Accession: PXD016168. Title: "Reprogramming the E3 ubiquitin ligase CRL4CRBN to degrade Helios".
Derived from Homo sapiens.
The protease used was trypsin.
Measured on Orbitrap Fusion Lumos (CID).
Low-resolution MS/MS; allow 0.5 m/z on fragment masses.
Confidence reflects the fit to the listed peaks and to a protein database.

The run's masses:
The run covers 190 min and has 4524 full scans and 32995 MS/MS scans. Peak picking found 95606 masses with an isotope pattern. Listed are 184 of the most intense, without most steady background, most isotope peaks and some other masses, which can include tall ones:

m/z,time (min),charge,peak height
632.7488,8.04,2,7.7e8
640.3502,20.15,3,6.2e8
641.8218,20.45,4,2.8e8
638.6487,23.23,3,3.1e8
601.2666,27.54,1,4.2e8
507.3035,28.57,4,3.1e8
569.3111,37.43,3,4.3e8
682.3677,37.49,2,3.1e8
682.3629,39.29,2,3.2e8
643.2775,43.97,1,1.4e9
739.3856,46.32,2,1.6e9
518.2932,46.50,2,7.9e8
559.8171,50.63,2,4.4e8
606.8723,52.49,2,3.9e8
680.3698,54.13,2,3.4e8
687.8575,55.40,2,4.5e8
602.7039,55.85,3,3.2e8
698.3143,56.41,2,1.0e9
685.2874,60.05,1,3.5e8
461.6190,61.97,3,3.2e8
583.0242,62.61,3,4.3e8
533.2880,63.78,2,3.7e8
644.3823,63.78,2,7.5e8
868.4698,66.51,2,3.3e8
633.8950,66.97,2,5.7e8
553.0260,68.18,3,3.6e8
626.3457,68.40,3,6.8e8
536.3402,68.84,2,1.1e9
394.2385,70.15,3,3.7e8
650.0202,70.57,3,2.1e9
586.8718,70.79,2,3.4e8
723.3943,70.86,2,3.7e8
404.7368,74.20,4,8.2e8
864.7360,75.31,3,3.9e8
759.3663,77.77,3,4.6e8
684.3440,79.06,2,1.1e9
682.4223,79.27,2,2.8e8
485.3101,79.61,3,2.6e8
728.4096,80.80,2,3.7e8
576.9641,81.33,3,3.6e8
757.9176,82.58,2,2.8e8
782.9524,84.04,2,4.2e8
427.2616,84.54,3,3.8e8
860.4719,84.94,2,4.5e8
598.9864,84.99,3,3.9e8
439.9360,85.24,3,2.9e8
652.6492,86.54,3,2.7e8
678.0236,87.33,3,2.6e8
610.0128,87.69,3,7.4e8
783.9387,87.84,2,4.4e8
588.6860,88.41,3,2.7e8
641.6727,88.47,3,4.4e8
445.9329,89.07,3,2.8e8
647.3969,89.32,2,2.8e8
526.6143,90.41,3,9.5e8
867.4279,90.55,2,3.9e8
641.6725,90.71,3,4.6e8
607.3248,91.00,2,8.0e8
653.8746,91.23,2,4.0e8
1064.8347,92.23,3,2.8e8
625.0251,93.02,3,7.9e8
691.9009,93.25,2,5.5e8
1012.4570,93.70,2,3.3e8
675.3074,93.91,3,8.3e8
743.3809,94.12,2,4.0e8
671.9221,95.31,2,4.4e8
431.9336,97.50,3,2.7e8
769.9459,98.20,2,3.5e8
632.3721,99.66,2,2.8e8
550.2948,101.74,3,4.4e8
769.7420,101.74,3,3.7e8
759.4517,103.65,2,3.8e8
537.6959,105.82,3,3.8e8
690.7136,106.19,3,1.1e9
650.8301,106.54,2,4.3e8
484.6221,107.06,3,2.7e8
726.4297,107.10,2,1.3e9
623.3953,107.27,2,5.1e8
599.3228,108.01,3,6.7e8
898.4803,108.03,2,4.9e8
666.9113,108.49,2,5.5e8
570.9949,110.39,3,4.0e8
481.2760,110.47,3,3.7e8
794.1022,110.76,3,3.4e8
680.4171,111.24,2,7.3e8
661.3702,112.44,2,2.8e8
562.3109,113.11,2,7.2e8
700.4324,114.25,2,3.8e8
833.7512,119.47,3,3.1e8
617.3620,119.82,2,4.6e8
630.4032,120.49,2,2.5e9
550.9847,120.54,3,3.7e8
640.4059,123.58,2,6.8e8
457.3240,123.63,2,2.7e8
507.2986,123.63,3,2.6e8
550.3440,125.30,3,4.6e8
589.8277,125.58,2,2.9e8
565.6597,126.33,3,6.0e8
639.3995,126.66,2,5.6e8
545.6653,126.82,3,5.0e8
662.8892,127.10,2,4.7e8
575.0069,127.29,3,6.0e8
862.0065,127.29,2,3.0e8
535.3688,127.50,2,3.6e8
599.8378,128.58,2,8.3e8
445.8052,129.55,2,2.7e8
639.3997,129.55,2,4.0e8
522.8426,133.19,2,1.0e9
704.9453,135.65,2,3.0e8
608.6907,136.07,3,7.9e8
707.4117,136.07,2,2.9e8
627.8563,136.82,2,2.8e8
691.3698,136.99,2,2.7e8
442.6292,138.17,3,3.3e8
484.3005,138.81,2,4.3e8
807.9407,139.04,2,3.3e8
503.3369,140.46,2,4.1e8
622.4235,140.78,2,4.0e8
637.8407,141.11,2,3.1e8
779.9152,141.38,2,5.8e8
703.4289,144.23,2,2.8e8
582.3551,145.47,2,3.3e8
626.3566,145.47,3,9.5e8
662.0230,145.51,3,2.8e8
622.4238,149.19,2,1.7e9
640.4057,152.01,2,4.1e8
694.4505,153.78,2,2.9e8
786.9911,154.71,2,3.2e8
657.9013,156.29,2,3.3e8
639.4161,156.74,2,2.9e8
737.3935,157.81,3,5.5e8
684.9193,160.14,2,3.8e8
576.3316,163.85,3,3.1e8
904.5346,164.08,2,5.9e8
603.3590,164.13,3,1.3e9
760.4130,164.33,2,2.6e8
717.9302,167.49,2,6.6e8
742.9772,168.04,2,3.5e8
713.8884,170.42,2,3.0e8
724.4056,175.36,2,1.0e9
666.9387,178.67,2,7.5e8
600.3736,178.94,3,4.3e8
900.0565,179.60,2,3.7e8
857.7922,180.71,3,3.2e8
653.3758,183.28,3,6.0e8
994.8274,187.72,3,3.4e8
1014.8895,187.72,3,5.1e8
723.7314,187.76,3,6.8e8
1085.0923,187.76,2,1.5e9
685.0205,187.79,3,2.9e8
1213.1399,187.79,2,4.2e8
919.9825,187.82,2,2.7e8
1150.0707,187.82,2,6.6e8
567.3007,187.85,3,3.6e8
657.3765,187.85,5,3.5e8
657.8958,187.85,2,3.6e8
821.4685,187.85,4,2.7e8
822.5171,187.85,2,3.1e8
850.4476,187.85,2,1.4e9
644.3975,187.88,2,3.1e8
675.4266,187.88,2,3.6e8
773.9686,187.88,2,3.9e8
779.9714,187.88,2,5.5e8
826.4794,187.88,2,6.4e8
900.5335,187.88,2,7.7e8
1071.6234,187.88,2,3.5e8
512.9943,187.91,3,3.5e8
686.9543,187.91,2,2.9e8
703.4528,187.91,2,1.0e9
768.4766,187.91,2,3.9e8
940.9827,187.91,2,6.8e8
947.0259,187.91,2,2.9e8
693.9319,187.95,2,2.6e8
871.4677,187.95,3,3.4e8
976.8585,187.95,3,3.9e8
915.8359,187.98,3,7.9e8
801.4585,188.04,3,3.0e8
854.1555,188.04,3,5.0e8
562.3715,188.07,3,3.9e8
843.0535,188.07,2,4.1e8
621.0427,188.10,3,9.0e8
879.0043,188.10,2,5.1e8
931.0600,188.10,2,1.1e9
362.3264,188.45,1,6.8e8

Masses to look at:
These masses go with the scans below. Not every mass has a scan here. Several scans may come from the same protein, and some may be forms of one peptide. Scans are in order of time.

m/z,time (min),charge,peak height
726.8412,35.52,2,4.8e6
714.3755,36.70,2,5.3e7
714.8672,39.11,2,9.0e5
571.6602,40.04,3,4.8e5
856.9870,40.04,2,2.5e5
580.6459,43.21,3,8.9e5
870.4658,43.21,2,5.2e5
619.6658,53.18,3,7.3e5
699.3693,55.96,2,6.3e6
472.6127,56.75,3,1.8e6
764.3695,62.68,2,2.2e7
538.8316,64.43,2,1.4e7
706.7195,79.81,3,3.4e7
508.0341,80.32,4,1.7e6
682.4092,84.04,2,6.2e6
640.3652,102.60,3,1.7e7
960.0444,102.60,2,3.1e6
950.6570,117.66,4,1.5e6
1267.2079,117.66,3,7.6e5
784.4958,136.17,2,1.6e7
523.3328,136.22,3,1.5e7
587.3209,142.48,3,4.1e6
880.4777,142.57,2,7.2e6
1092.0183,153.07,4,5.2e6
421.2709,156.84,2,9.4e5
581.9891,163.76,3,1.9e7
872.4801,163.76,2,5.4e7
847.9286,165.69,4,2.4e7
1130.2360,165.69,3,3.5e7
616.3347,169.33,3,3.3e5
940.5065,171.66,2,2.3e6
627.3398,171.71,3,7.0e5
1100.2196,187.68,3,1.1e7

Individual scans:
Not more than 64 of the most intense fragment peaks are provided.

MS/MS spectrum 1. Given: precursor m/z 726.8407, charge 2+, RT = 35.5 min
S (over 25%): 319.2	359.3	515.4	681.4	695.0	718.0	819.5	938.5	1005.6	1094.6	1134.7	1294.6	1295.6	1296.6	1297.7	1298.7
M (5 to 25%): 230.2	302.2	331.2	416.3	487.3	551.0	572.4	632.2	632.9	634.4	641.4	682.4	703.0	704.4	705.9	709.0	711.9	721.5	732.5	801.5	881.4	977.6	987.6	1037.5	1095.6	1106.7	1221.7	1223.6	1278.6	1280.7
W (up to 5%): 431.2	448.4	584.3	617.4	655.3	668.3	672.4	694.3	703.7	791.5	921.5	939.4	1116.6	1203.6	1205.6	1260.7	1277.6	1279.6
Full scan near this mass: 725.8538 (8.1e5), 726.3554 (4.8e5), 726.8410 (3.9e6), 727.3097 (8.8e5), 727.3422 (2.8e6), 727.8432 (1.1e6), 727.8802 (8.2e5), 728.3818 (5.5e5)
Putative peptide: [TMT6plex]-EGVGC[Carbamidomethyl]SWESGR (99%)
Protein: tRNA-splicing endonuclease subunit Sen54 (TSEN54, Q7Z6J9)
Labelled peaks: b8 at 1134.7, y10 at 1094.6, y8 at 938.5, prec-H2O++ at 718.0, y3 at 319.2, b3 at 515.4, b7 at 1005.6, b6 at 819.5, b1 at 359.3, a3 at 487.3, b2 at 416.3, b10 at 1278.6, b9 at 1221.7, b4 at 572.4, y6-NH3 or a5 at 704.4, y9 at 1037.5, a7 at 977.6, a1 at 331.2, b5 at 732.5, y7 at 881.4, y5 at 634.4, b6-H2O at 801.5, y3-NH3 at 302.2, b7-H2O at 987.6, y10 iso1 at 1095.6, y6 at 721.5, a6 at 791.5, y4 at 448.4, y8 iso1 at 939.4, b10-H2O at 1260.7, b9-H2O at 1203.6, y5-NH3 at 617.4, b8-H2O at 1116.6, y4-NH3 at 431.2, y8-NH3 at 921.5, b10 iso1 at 1279.6

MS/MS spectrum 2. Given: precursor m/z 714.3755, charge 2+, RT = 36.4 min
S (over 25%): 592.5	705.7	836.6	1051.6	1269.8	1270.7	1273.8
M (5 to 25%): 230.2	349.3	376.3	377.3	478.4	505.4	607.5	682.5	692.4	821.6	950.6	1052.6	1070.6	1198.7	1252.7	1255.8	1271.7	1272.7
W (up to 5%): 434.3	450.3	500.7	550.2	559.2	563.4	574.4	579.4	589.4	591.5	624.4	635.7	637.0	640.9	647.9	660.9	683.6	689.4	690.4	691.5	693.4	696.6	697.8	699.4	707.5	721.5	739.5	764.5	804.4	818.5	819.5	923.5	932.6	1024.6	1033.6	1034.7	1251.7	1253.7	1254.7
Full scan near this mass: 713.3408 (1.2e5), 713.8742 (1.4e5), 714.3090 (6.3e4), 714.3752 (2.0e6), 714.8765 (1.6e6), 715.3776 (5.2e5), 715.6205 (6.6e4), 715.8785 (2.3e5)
Putative peptide: [TMT6plex]-FTENDSEK[TMT6plex] (99%)
Protein: Beta-catenin-like protein 1 (CTNNBL1, Q8WYA6)
Labelled peaks: b5 at 836.6, y3 at 592.5, prec-H2O++ at 705.7, y7 at 1051.6, b7 at 1052.6, y1 at 376.3, b3 at 607.5, y5 at 821.6, b1 at 377.3, y6 at 950.6, b2 at 478.4, a1 at 349.3, y2 at 505.4, y4 at 707.5, b6 at 923.5, b4 at 721.5, a7 at 1024.6, a3 at 579.4, y6-H2O at 932.6, y5-NH3 at 804.4, y3-H2O at 574.4, b5-H2O at 818.5, b3-H2O at 589.4, y7-H2O at 1033.6

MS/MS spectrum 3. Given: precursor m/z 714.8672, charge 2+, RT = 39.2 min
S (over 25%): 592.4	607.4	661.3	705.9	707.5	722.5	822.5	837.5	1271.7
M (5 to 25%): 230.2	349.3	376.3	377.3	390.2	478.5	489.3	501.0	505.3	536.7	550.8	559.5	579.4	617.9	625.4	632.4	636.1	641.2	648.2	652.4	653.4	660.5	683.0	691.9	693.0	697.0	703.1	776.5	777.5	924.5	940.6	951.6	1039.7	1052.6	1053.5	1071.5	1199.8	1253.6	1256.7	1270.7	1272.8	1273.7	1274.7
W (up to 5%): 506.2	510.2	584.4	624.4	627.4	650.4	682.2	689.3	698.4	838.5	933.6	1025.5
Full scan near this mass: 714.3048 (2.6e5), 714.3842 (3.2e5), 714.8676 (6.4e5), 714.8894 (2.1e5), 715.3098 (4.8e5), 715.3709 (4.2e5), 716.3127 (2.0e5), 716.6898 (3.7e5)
Against scan 2, the neutral mass is about 0.98 Da heavier. Recurring here: that scan's b1, b2, b3, y1, y2, y3 and y4.
Putative peptide: [TMT6plex]-FTEN[Deamidated]DSEK[TMT6plex] (99%)
Protein: Beta-catenin-like protein 1 (CTNNBL1, Q8WYA6)
Labelled peaks: y3 at 592.4, b5 at 837.5, b4 at 722.5, y4 at 707.5, prec-H2O++ at 705.9, y5 at 822.5, b3 at 607.4, y1 at 376.3, y7 at 1052.6, b7 at 1053.5, b1 at 377.3, b2 at 478.5, y6 at 951.6, a3 at 579.4, a1 at 349.3, y2 at 505.3, b6 at 924.5, a7 at 1025.5, y6-H2O at 933.6, b5 iso1 at 838.5

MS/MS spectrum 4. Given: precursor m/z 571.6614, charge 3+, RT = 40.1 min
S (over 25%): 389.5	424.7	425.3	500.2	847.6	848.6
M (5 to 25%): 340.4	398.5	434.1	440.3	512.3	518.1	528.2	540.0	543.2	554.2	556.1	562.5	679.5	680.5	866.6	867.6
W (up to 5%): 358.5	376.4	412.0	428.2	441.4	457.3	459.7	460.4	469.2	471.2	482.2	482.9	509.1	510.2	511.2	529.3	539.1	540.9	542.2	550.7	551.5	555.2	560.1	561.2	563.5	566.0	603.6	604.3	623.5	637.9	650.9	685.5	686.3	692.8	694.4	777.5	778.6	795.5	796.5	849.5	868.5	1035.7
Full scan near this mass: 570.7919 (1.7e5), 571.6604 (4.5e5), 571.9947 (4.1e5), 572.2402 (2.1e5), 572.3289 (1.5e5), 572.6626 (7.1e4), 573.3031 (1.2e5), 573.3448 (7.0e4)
Putative peptide: [TMT6plex]-QPPAATAPAPAAPAPR (99%)
Protein: Mastermind-like protein 1 (MAML1, Q92585)
Labelled peaks: y9++ at 424.7, b7-H2O at 848.6, y9 at 847.6, b7++ at 434.1, y7 at 679.5, b7 at 866.6, y7++ at 340.4, b9++ at 518.1, b6++ at 398.5, y4 at 440.3, b6-NH3 at 778.6, b6-H2O at 777.5, b4 at 623.5, b6 at 795.5, b5 at 694.4, y4 iso1 at 441.4

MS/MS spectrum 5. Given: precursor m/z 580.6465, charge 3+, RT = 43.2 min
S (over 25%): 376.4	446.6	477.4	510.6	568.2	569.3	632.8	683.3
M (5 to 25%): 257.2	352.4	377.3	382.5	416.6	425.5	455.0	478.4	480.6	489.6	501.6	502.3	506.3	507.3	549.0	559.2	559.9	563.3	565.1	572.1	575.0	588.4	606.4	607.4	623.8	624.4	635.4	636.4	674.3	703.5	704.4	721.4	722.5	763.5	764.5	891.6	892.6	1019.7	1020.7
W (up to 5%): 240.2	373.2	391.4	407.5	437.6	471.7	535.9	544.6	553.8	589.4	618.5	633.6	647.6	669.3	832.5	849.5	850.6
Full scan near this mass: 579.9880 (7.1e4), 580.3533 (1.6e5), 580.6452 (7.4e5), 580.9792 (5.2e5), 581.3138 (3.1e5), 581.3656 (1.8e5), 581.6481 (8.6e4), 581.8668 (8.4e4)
Putative peptide: [TMT6plex]-YLEQQQDETK[TMT6plex] (99%)
Protein: E3 ubiquitin-protein ligase TRAIP (TRAIP, Q9BWF2)
Labelled peaks: b9++ at 683.3, b6++ at 510.6, y1 at 376.4, y2 at 477.4, b8++ at 632.8, b5++ at 446.6, b7++ at 568.2, y4 at 721.4, b3 at 635.4, y3 at 606.4, b4 at 763.5, y5++ at 425.5, y4-H2O at 703.5, b5 at 891.6, b4++ at 382.5, y1 iso1 at 377.3, y6++ at 489.6, b2 at 506.3, b6 at 1019.7, y3-H2O at 588.4, y5-NH3 at 832.5, y5 at 849.5

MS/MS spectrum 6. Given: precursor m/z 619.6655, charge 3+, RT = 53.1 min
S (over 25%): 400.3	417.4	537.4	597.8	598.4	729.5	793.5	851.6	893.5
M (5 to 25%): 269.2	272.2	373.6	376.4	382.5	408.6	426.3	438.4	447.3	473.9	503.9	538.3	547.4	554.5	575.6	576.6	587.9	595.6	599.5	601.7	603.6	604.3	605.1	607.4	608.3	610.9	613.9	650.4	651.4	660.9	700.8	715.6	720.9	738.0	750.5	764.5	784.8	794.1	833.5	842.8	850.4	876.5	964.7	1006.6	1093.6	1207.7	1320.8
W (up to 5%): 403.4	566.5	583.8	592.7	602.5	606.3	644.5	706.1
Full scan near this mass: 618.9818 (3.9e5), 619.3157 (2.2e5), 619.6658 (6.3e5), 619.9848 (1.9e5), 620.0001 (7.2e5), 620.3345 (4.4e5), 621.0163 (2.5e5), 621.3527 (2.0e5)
Putative peptide: [TMT6plex]-YSGNVTIENIHQPR (99%)
Protein: Ubiquitin carboxyl-terminal hydrolase 45 (USP45, Q70EL2)
Labelled peaks: y4 or b3 at 537.4, b12++ at 793.5, b6 at 851.6, b11++ at 729.5, y7 at 893.5, y3 at 400.3, b7-H2O++ at 473.9, y6 at 764.5, b5 at 750.5, b4 at 651.4, prec-H2O+++ at 613.9, y2 at 272.2, y11++ or b10++ at 660.9, y8 at 1006.6, b7 at 964.7, y5 at 650.4, b6++ at 426.3, y11 or b10 at 1320.8, y9++ at 554.5, y8++ at 503.9, y7++ at 447.3, b8++ at 547.4, y7-H2O++ at 438.4, y7-NH3 at 876.5, b9 at 1207.7, b8 at 1093.6

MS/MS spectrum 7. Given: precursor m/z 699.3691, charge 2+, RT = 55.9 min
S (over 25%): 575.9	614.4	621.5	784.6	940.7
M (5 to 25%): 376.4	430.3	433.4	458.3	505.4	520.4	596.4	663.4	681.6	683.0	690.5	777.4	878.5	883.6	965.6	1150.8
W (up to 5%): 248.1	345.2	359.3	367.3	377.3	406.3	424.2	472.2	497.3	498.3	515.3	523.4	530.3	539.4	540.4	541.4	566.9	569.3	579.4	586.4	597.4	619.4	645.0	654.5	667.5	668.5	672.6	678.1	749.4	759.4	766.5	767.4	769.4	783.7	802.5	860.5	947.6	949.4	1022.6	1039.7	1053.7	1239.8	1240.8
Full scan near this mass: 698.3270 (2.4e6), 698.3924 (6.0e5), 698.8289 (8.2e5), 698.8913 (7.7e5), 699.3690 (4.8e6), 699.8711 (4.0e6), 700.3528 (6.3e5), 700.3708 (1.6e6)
Putative peptide: C[Carbamidomethyl]SPIGVYTSGK[TMT6plex] (99%)
Protein: DNA replication licensing factor MCM5 (MCM5, P33992)
Labelled peaks: y9++ at 575.9, y5 at 784.6, y7 at 940.7, b6 at 614.4, y4 at 621.5, y3 at 520.4, prec-H2O++ at 690.5, y2 at 433.4, b7 at 777.4, b6-H2O at 596.4, y6 at 883.6, y9 at 1150.8, b4 at 458.3, b9 at 965.6, b8 at 878.5, y1 at 376.4, a4 at 430.3, b9-H2O at 947.6, b5 at 515.3, a6 at 586.4, y9-H2O++ at 566.9, b8-H2O at 860.5, b10 at 1022.6, b7-H2O at 759.4, b2 at 248.1, y8 at 1053.7, y5-H2O at 766.5, y1 iso1 at 377.3, b5-H2O at 497.3

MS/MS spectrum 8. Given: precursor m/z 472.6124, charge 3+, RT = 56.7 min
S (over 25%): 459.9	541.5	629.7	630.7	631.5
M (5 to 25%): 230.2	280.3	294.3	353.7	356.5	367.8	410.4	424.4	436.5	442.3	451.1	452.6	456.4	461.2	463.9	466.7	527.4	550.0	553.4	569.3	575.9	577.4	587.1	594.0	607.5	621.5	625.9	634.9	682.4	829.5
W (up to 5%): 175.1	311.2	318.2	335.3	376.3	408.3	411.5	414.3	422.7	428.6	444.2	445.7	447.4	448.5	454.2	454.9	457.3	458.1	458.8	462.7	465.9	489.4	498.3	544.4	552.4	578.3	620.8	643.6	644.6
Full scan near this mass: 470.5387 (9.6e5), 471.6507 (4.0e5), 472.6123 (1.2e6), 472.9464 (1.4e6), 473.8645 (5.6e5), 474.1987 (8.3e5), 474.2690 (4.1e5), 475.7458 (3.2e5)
Putative peptide: [TMT6plex]-K[TMT6plex]FIAYC[Carbamidomethyl]R (99%)
Protein: DNA replication licensing factor MCM5 (MCM5, P33992)
Labelled peaks: b5++ at 541.5, b4++ at 459.9, b3++ at 424.4, b6++ at 621.5, b2++ at 367.8, y4 at 569.3, b4-H2O++ at 451.1, b1++ at 294.3, prec-H2O+++ at 466.7, y6 at 829.5, y5 at 682.4, y1 at 175.1, y3 at 498.3, y2 at 335.3

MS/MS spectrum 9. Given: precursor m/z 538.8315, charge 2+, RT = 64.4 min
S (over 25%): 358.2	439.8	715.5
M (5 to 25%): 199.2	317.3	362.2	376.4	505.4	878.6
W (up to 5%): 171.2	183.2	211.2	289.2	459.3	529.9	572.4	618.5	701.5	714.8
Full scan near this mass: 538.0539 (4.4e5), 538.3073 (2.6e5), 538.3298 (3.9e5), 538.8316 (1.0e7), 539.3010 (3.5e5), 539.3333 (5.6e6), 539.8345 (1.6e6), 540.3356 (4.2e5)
Putative peptide: VVYPLEK[TMT6plex] (99%)
Protein: H/ACA ribonucleoprotein complex subunit DKC1 (DKC1, O60832)
Labelled peaks: y5++ at 439.8, y4 at 715.5, y4++ or y1-H2O at 358.2, b3 at 362.2, y2 at 505.4, y5 at 878.6, y1 at 376.4, b2 at 199.2, b6 at 701.5, y3 at 618.5, a2 at 171.2, prec-H2O++ at 529.9, b5 at 572.4, b4 at 459.3

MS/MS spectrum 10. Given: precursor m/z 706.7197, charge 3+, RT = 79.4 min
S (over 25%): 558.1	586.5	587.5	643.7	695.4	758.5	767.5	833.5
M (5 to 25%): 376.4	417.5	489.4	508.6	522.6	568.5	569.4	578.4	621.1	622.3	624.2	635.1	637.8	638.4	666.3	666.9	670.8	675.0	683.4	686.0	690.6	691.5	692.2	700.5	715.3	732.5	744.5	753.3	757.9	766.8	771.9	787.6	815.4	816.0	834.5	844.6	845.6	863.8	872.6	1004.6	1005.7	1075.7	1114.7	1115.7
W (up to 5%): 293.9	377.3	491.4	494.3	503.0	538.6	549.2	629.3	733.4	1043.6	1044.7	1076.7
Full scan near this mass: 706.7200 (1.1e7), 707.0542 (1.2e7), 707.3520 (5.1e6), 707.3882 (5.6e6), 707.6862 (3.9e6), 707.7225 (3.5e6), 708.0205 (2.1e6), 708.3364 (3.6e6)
Putative peptide: [TMT6plex]-TTHYTPLAC[Carbamidomethyl]GSNPLK[TMT6plex] (99%)
Protein: H/ACA ribonucleoprotein complex subunit DKC1 (DKC1, O60832)
Labelled peaks: y3 at 586.5, y10++ at 643.7, y3 iso1 at 587.5, b5 at 833.5, b8++ at 558.1, y1 at 376.4, b7++ at 522.6, y6 at 844.6, b12-H2O++ at 757.9, y4 at 700.5, b5++ at 417.5, y3-H2O at 568.5, y7 at 1004.6, b9++ at 637.8, b4 at 732.5, y2 at 489.4, b8 at 1114.7, y6 iso1 at 845.6, y5 at 787.6, y8 at 1075.7, y7++ at 503.0, y8++ at 538.6, y8 iso1 at 1076.7, b7 at 1043.6, b4 iso1 at 733.4, y1 iso1 at 377.3, y3++ at 293.9

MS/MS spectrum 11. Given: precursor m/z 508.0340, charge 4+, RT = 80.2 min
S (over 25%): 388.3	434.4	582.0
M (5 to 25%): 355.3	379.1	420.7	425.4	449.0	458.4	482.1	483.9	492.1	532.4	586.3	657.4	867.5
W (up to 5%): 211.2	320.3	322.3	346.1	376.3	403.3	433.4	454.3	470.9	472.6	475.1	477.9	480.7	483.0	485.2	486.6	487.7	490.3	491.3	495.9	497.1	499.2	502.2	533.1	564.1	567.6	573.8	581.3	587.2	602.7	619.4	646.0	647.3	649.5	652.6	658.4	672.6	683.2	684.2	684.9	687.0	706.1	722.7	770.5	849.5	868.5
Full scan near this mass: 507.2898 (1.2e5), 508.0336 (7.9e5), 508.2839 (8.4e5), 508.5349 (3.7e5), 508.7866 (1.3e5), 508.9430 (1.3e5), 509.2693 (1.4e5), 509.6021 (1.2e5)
Putative peptide: none found

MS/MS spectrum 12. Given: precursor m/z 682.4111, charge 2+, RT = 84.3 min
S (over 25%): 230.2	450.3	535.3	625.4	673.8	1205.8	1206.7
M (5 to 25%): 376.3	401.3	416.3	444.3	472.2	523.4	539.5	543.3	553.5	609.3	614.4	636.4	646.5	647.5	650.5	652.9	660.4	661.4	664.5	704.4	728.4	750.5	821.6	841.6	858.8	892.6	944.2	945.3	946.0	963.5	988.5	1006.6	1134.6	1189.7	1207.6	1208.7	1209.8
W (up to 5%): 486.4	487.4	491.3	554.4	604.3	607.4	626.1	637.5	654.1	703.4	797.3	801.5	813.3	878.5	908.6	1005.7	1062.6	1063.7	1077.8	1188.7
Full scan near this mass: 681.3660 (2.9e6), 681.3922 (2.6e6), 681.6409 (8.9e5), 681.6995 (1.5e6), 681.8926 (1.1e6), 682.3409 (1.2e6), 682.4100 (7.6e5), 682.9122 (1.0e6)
Putative peptide: [TMT6plex]-GNAAANIFK[TMT6plex] (99%)
Protein: Baculoviral IAP repeat-containing protein 2 (BIRC2, Q13490)
Labelled peaks: prec-H2O++ at 673.8, y2 at 523.4, y5 at 821.6, y1 at 376.3, b4 at 543.3, y4 at 750.5, b6 at 728.4, b5 at 614.4, b8 at 988.5, y6 at 892.6, b7 at 841.6, b3 at 472.2, a3 at 444.3, y3 at 636.4, b2 at 401.3, y8++ at 539.5, y8 at 1077.8, y3 iso1 at 637.5

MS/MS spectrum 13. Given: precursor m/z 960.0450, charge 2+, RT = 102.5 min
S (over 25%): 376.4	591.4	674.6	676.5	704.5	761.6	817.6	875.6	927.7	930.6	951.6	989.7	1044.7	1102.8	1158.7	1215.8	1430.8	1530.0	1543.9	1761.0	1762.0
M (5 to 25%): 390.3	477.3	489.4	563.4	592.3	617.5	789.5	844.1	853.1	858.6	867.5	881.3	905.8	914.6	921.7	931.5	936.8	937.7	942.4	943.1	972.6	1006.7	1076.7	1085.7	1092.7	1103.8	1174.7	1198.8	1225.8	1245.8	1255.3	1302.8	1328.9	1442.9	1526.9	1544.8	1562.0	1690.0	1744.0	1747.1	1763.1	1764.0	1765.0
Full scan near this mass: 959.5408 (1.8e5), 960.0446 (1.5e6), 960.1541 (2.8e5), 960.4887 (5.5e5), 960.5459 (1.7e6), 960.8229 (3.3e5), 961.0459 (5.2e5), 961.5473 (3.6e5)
Putative peptide: [TMT6plex]-C[Carbamidomethyl]SNILLNNSGQIK[TMT6plex] (99%)
Protein: Cyclin-dependent kinase 12 (CDK12, Q9NYV4)
Labelled peaks: b5 at 817.6, y7 at 989.7, y9 at 1215.8, y8 at 1102.8, b6 at 930.6, b4 at 704.5, b12 at 1543.9, b3 at 591.4, y1 at 376.4, y6 at 875.6, b11 at 1430.8, y5 at 761.6, b7 at 1044.7, a4 at 676.5, y12 at 1530.0, b8 at 1158.7, y4 at 674.6, y2 at 489.4, y10 at 1328.9, b9 at 1245.8, b1 at 390.3, y11 at 1442.9, y9-NH3 at 1198.8, b12-NH3 at 1526.9, b6 iso1 at 931.5, y6-NH3 at 858.6, y7-NH3 at 972.6, y8-NH3 at 1085.7, b10 at 1302.8, b12 iso1 at 1544.8, a5 at 789.5, y8 iso1 at 1103.8, y3 at 617.5, b2 at 477.3, a3 at 563.4, b3 iso1 at 592.3

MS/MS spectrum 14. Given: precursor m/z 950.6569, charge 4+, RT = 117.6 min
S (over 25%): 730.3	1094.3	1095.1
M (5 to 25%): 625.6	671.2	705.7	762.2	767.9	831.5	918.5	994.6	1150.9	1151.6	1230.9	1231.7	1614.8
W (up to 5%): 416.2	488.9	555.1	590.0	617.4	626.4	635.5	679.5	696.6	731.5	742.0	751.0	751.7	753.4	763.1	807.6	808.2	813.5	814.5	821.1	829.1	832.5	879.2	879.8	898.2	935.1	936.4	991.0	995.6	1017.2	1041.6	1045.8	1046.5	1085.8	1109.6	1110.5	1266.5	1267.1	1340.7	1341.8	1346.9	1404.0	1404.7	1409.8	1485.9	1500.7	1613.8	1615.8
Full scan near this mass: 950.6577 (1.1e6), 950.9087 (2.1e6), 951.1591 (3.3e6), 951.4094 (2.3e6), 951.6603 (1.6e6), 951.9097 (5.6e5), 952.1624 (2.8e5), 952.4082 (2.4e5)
Putative peptide: [TMT6plex]-QSGDLTYDC[Carbamidomethyl]AC[Carbamidomethyl]LPGFEGQNC[Carbamidomethyl]EVNVDDC[Carbamidomethyl]PGHR (90%)
Protein: Neurogenic locus notch homolog protein 3 (NOTCH3, Q9UM47)
Labelled peaks: y19++ at 1094.3, y21++ at 1230.9, b6 at 831.5, y20++ at 1150.9, y10-NH3 at 1151.6, b7 at 994.6, b12 iso1 at 1614.8, y15++ at 879.2, b12 at 1613.8, b6 iso1 at 832.5, y17++ at 1017.2, b4 at 617.4, b8 at 1109.6, b10 at 1340.7, b7 iso1 at 995.6, b6-H2O at 813.5, b10 iso1 at 1341.8, b11 at 1500.7

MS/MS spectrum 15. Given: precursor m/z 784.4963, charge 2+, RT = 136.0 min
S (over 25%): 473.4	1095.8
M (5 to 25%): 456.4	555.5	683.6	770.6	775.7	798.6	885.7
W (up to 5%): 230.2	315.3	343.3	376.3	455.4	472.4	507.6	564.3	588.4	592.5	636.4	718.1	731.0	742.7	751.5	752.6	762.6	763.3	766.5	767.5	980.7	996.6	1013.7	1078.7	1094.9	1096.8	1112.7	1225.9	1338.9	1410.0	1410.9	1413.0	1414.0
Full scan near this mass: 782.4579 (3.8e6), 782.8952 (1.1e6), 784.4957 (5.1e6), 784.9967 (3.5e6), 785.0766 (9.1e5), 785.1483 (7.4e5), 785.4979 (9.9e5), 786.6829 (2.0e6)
Putative peptide: [TMT6plex]-LIVQSPIDPK[TMT6plex] (99%)
Protein: Thioredoxin-like protein 4B (TXNL4B, Q9NX01)
Labelled peaks: b8 at 1095.8, y2 at 473.4, b5 at 770.6, b4 at 683.6, b3 at 555.5, y6 at 885.7, prec-H2O++ at 775.7, y5 at 798.6, y8 at 1112.7, b8 iso1 at 1096.8, y1 at 376.3, b1 at 343.3, b5-H2O at 752.6, b7 at 980.7, y9 at 1225.9, y7 at 1013.7

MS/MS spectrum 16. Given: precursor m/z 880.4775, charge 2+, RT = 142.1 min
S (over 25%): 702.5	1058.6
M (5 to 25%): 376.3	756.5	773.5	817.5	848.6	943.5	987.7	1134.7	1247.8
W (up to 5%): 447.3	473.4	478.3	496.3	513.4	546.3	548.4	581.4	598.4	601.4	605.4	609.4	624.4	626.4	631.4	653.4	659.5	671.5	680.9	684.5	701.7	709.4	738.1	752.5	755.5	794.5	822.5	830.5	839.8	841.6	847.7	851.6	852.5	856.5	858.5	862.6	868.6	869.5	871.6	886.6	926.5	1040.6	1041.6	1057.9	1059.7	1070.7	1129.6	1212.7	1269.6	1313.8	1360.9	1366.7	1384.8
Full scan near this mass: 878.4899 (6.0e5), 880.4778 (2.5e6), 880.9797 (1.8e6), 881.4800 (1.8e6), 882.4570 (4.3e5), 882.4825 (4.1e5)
Putative peptide: GDINLLM[Oxidation]LGDPGTAK[TMT6plex] (99%)
Protein: DNA replication licensing factor MCM5 (MCM5, P33992)
Labelled peaks: y5 at 702.5, b10 at 1058.6, y8 at 987.7, y9 at 1134.7, y6 at 817.5, y10 at 1247.8, b7 at 773.5, b9 at 943.5, y1 at 376.3, b7-NH3 at 756.5, b14 at 1384.8, b6 at 626.4, y2 at 447.3, b8 at 886.6, y12++ at 738.1, b13 at 1313.8, prec-H2O++ at 871.6, b8-NH3 at 869.5, b5 at 513.4, b6-NH3 at 609.4, b9-NH3 at 926.5, b10-H2O at 1040.6, y5-H2O at 684.5, y7-H2O at 856.5, y3 at 548.4, b14-H2O at 1366.7, y10++ at 624.4, a8 at 858.5, y13++ at 794.5, y4 at 605.4, b10 iso1 at 1059.7

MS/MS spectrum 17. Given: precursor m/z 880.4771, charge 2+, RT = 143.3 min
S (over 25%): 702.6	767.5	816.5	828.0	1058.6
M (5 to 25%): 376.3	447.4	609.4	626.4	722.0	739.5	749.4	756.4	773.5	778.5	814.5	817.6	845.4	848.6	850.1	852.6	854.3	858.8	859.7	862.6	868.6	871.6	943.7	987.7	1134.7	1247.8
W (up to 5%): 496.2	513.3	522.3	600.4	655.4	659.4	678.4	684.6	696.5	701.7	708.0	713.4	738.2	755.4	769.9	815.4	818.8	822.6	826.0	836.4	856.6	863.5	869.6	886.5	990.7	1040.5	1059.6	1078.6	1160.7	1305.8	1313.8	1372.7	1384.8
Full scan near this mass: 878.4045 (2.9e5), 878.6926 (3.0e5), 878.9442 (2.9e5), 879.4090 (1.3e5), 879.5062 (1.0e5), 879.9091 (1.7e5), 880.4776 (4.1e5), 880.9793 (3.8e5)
The same precursor as scan 16. Shared peaks include that scan's b14, y1, y2, y5, y6, y8, y9 and y10.
Putative peptide: GDINLLM[Oxidation]LGDPGTAK[TMT6plex] (99%)
Protein: DNA replication licensing factor MCM5 (MCM5, P33992)
Labelled peaks: y5 at 702.6, b10 at 1058.6, y9 at 1134.7, y8 at 987.7, y10 at 1247.8, y6 at 817.6, b7 at 773.5, prec-H2O++ at 871.6, b6 at 626.4, b6-NH3 at 609.4, y1 at 376.3, b8-H2O at 868.6, b7-NH3 at 756.4, y2 at 447.4, b9 at 943.7, b13 at 1313.8, b7-H2O at 755.4, b14 at 1384.8, y5-H2O at 684.6, b8 at 886.5, b10-H2O at 1040.5, y7-H2O at 856.6, b5 at 513.3, b5-NH3 at 496.2, y6 iso1 at 818.8, b10 iso1 at 1059.6

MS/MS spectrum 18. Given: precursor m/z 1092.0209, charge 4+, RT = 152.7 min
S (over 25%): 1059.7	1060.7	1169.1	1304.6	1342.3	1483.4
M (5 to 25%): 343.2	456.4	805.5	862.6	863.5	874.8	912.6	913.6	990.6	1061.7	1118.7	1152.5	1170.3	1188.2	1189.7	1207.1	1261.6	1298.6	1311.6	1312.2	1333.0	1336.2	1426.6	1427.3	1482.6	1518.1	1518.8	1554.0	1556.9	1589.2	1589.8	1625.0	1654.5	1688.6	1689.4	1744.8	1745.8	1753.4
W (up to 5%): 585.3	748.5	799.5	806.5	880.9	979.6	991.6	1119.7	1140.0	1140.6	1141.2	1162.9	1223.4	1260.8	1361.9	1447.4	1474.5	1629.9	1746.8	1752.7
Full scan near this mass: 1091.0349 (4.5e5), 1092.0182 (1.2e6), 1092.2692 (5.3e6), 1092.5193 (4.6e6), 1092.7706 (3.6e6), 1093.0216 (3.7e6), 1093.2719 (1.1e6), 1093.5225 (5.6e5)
Putative peptide: [TMT6plex]-EPLDDLFPNDEDDPGQGIQQQHSSAAAAAQQGGYEIPAR (99%)
Protein: Kinesin light chain 1 (KLC1, Q07866)
Labelled peaks: b7 at 1059.7, b7 iso1 at 1060.7, y8 at 862.6, y3 at 343.2, b28++ at 1589.2, b26++ at 1518.1, b6 at 912.6, b13 iso1 at 1745.8, b13 at 1744.8, y28++ at 1426.6, y9 at 990.6, y4 or b2 at 456.4, y26++ at 1311.6, y8 iso1 at 863.5, y7 at 805.5, b30++ at 1688.6, y11 at 1189.7, y10 at 1118.7, b6 iso1 at 913.6, y10 iso1 at 1119.7, y5 at 585.3, y12 at 1260.8, y6 at 748.5, y7 iso1 at 806.5, y9 iso1 at 991.6, b5 at 799.5

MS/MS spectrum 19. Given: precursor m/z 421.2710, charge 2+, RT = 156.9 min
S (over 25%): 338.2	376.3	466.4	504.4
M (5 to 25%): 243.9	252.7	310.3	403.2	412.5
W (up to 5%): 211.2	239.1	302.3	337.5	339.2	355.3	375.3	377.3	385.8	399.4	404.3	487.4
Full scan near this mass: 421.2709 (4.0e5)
Putative peptide: none found

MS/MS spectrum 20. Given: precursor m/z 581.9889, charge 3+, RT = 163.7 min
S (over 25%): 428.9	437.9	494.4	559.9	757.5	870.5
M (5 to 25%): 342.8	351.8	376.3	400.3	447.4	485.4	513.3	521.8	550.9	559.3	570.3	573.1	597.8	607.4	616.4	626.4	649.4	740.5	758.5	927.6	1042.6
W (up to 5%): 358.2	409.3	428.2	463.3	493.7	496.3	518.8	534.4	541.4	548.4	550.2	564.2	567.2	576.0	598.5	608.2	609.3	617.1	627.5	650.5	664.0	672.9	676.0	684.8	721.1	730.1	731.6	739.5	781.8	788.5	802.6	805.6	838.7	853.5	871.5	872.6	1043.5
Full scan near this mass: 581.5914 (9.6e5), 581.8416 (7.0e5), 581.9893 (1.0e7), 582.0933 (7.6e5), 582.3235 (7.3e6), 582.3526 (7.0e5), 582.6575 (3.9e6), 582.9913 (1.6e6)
Compared with scan 17, this peptide measures about 15.99 Da lighter. Shared peaks include scan 17's b5, b6, y1 and y2. Moved by the same mass: that scan's b7 to 757.5, b8 to 870.5, b9 to 927.6, b10 to 1042.6.
Putative peptide: GDINLLMLGDPGTAK[TMT6plex] (99%)
Protein: DNA replication licensing factor MCM5 (MCM5, P33992)
Labelled peaks: y8++ at 494.4, b7 at 757.5, y9++ at 559.9, y7-H2O++ at 428.9, b8 at 870.5, y7++ at 437.9, b6 at 626.4, y10-H2O++ at 607.4, y9-H2O++ at 550.9, y10++ at 616.4, y5++ at 351.8, a5 or y8-H2O++ at 485.4, b5 at 513.3, b4 at 400.3, b11++ at 570.3, y1 at 376.3, y2 at 447.4, b7-NH3 at 740.5, b13++ at 649.4, b10++ at 521.8, b9 at 927.6, b7 iso1 at 758.5, b10 at 1042.6, b6-NH3 at 609.3, b8 iso1 at 871.5, b14-H2O++ at 676.0, y11++ at 672.9, y6++ at 409.3, b6 iso1 at 627.5, b8-NH3 at 853.5, b5-NH3 at 496.3, y12++ at 730.1, b10 iso1 at 1043.5

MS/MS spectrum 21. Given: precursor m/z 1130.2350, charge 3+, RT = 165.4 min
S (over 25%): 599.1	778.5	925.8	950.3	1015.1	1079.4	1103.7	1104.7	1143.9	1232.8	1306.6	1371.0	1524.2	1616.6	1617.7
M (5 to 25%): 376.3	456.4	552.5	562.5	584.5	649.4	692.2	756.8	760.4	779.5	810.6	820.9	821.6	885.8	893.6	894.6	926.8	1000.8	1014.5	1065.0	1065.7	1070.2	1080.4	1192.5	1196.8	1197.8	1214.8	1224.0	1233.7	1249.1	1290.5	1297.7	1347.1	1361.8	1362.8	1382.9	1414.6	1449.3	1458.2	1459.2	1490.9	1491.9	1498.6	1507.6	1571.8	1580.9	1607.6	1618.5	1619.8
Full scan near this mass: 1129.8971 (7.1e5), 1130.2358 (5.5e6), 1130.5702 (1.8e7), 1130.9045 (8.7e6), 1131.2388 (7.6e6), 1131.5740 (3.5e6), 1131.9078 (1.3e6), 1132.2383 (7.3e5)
Putative peptide: [TMT6plex]-LLQIIDRDGEEEEEEEEPLDESSVK[TMT6plex] (99%)
Protein: Beta-catenin-like protein 1 (CTNNBL1, Q8WYA6)
Labelled peaks: b20++ at 1306.6, y8 at 1103.7, y9 or y19++ at 1232.8, b16++ at 1079.4, b17++ at 1143.9, y5 at 778.5, b6 at 925.8, b14++ at 950.3, y8 iso1 at 1104.7, y24++ at 1524.2, b21++ at 1371.0, b8++ at 599.1, y6 at 893.6, b6 iso1 at 926.8, b13++ at 885.8, y10 at 1361.8, y4 at 649.4, b15++ at 1014.5, b3 at 584.5, y5 iso1 at 779.5, b11++ at 756.8, b8 at 1196.8, b19++ at 1249.1, b24++ at 1507.6, y1 at 376.3, b10++ at 692.2, y21++ at 1347.1, b22++ at 1414.6, y10 iso1 at 1362.8, y12 at 1619.8, y11 at 1490.9, y8++ at 552.5, y6 iso1 at 894.6, b8 iso1 at 1197.8, b18++ at 1192.5, y3 at 562.5, y9-H2O at 1214.8, y11 iso1 at 1491.9, y20++ at 1290.5, b10 at 1382.9, b16-H2O++ at 1070.2, b2 at 456.4, b12++ at 820.9

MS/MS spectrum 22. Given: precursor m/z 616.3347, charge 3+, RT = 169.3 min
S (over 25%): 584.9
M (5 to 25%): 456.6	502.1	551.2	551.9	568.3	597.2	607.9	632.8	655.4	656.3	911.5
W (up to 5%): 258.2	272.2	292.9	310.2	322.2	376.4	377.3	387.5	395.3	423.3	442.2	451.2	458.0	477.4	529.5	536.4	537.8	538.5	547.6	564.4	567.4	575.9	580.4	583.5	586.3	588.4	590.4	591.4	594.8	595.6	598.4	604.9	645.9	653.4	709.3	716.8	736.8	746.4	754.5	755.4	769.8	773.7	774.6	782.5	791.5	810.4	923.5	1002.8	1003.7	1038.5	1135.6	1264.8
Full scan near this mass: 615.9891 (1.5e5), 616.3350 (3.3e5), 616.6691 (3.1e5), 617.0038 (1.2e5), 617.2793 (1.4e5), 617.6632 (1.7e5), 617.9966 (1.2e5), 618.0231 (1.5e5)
Putative peptide: [TMT6plex]-LVFLAC[Carbamidomethyl]C[Carbamidomethyl]VAPTNPR (90%)
Protein: DNA replication licensing factor MCM6 (MCM6, Q14566)
Labelled peaks: y6 at 655.4, b9++ at 632.8, b5 at 773.7

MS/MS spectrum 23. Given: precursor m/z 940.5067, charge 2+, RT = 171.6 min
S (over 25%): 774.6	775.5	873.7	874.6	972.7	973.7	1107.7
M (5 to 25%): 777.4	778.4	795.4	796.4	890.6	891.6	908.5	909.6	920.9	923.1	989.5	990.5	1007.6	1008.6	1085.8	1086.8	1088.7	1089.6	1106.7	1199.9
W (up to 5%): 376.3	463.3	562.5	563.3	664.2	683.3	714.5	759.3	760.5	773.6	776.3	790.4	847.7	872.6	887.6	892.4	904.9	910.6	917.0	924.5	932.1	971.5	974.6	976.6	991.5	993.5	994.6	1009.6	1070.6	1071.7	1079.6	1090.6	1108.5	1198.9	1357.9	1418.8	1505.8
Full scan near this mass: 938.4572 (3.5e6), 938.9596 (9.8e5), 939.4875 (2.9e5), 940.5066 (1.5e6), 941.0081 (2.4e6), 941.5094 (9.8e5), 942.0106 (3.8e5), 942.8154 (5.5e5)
Putative peptide: C[Carbamidomethyl]DFTGTLIVVPDVSK[TMT6plex] (99%)
Protein: DNA replication licensing factor MCM6 (MCM6, Q14566)
Labelled peaks: y5 at 774.6, y5 iso1 at 775.5, y6 at 873.7, y7 at 972.7, b10-NH3 at 1089.6, b10 at 1106.7, y8 at 1085.8, b10-H2O at 1088.7, b9 at 1007.6, b8 at 908.5, b8-H2O at 890.6, b9-H2O at 989.5, b7-H2O at 777.4, b7 at 795.4, y2 at 463.3, y9 at 1198.9, y1 at 376.3, b6-H2O at 664.2, y3 at 562.5, b10-NH3 iso1 at 1090.6

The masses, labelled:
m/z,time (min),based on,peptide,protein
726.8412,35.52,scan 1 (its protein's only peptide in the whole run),[TMT6plex]-EGVGC[Carbamidomethyl]SWESGR,TSEN54 (rests on one peptide)
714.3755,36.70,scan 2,[TMT6plex]-FTENDSEK[TMT6plex],CTNNBL1
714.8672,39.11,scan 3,[TMT6plex]-FTEN[Deamidated]DSEK[TMT6plex],CTNNBL1
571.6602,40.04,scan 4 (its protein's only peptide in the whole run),[TMT6plex]-QPPAATAPAPAAPAPR,MAML1 (rests on one peptide)
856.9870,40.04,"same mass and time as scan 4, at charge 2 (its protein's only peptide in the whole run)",[TMT6plex]-QPPAATAPAPAAPAPR,MAML1 (rests on one peptide)
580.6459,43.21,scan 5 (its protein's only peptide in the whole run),[TMT6plex]-YLEQQQDETK[TMT6plex],TRAIP (rests on one peptide)
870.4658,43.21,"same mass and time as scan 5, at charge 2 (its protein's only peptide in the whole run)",[TMT6plex]-YLEQQQDETK[TMT6plex],TRAIP (rests on one peptide)
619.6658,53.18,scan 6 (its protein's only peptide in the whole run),[TMT6plex]-YSGNVTIENIHQPR,USP45 (rests on one peptide)
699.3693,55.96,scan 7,C[Carbamidomethyl]SPIGVYTSGK[TMT6plex],MCM5
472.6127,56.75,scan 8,[TMT6plex]-K[TMT6plex]FIAYC[Carbamidomethyl]R,MCM5
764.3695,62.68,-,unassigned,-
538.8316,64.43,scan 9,VVYPLEK[TMT6plex],DKC1
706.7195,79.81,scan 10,[TMT6plex]-TTHYTPLAC[Carbamidomethyl]GSNPLK[TMT6plex],DKC1
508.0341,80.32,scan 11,unassigned,-
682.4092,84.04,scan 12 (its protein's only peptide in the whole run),[TMT6plex]-GNAAANIFK[TMT6plex],BIRC2 (rests on one peptide)
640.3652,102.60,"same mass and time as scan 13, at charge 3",[TMT6plex]-C[Carbamidomethyl]SNILLNNSGQIK[TMT6plex],CDK12
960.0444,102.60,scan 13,[TMT6plex]-C[Carbamidomethyl]SNILLNNSGQIK[TMT6plex],CDK12
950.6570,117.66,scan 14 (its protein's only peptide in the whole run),[TMT6plex]-QSGDLTYDC[Carbamidomethyl]AC[Carbamidomethyl]LPGFEGQNC[Carbamidomethyl]EVNVDDC[Carbamidomethyl]PGHR,NOTCH3 (rests on one peptide)
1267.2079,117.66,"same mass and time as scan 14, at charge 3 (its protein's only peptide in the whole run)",[TMT6plex]-QSGDLTYDC[Carbamidomethyl]AC[Carbamidomethyl]LPGFEGQNC[Carbamidomethyl]EVNVDDC[Carbamidomethyl]PGHR,NOTCH3 (rests on one peptide)
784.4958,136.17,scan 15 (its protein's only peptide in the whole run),[TMT6plex]-LIVQSPIDPK[TMT6plex],TXNL4B (rests on one peptide)
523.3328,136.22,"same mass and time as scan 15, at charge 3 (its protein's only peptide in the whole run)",[TMT6plex]-LIVQSPIDPK[TMT6plex],TXNL4B (rests on one peptide)
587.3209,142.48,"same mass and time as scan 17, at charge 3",GDINLLM[Oxidation]LGDPGTAK[TMT6plex],MCM5
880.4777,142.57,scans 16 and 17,GDINLLM[Oxidation]LGDPGTAK[TMT6plex],MCM5
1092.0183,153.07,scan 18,[TMT6plex]-EPLDDLFPNDEDDPGQGIQQQHSSAAAAAQQGGYEIPAR,KLC1
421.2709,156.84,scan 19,unassigned,-
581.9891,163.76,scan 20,GDINLLMLGDPGTAK[TMT6plex],MCM5
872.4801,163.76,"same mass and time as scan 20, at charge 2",GDINLLMLGDPGTAK[TMT6plex],MCM5
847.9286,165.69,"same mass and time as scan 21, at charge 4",[TMT6plex]-LLQIIDRDGEEEEEEEEPLDESSVK[TMT6plex],CTNNBL1
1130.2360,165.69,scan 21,[TMT6plex]-LLQIIDRDGEEEEEEEEPLDESSVK[TMT6plex],CTNNBL1
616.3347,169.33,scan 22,[TMT6plex]-LVFLAC[Carbamidomethyl]C[Carbamidomethyl]VAPTNPR,MCM6
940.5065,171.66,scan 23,C[Carbamidomethyl]DFTGTLIVVPDVSK[TMT6plex],MCM6
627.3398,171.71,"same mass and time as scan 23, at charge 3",C[Carbamidomethyl]DFTGTLIVVPDVSK[TMT6plex],MCM6
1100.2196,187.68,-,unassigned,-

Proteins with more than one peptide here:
- Scans 2, 3 and 21: 2 peptides of Beta-catenin-like protein 1 (CTNNBL1, Q8WYA6). These scans cover residues 59-83 and 430-437 of its 563 residues.
- Scans 7, 8, 16, 17 and 20: 3 peptides of DNA replication licensing factor MCM5 (MCM5, P33992). These scans cover residues 373-387, 397-407 and 561-567 of its 734 residues.
- Scans 9 and 10: 2 peptides of H/ACA ribonucleoprotein complex subunit DKC1 (DKC1, O60832). These scans cover residues 66-80 and 285-291 of its 514 residues.
- Scans 22 and 23: 2 peptides of DNA replication licensing factor MCM6 (MCM6, Q14566). These scans cover residues 242-256 and 296-309 of its 821 residues.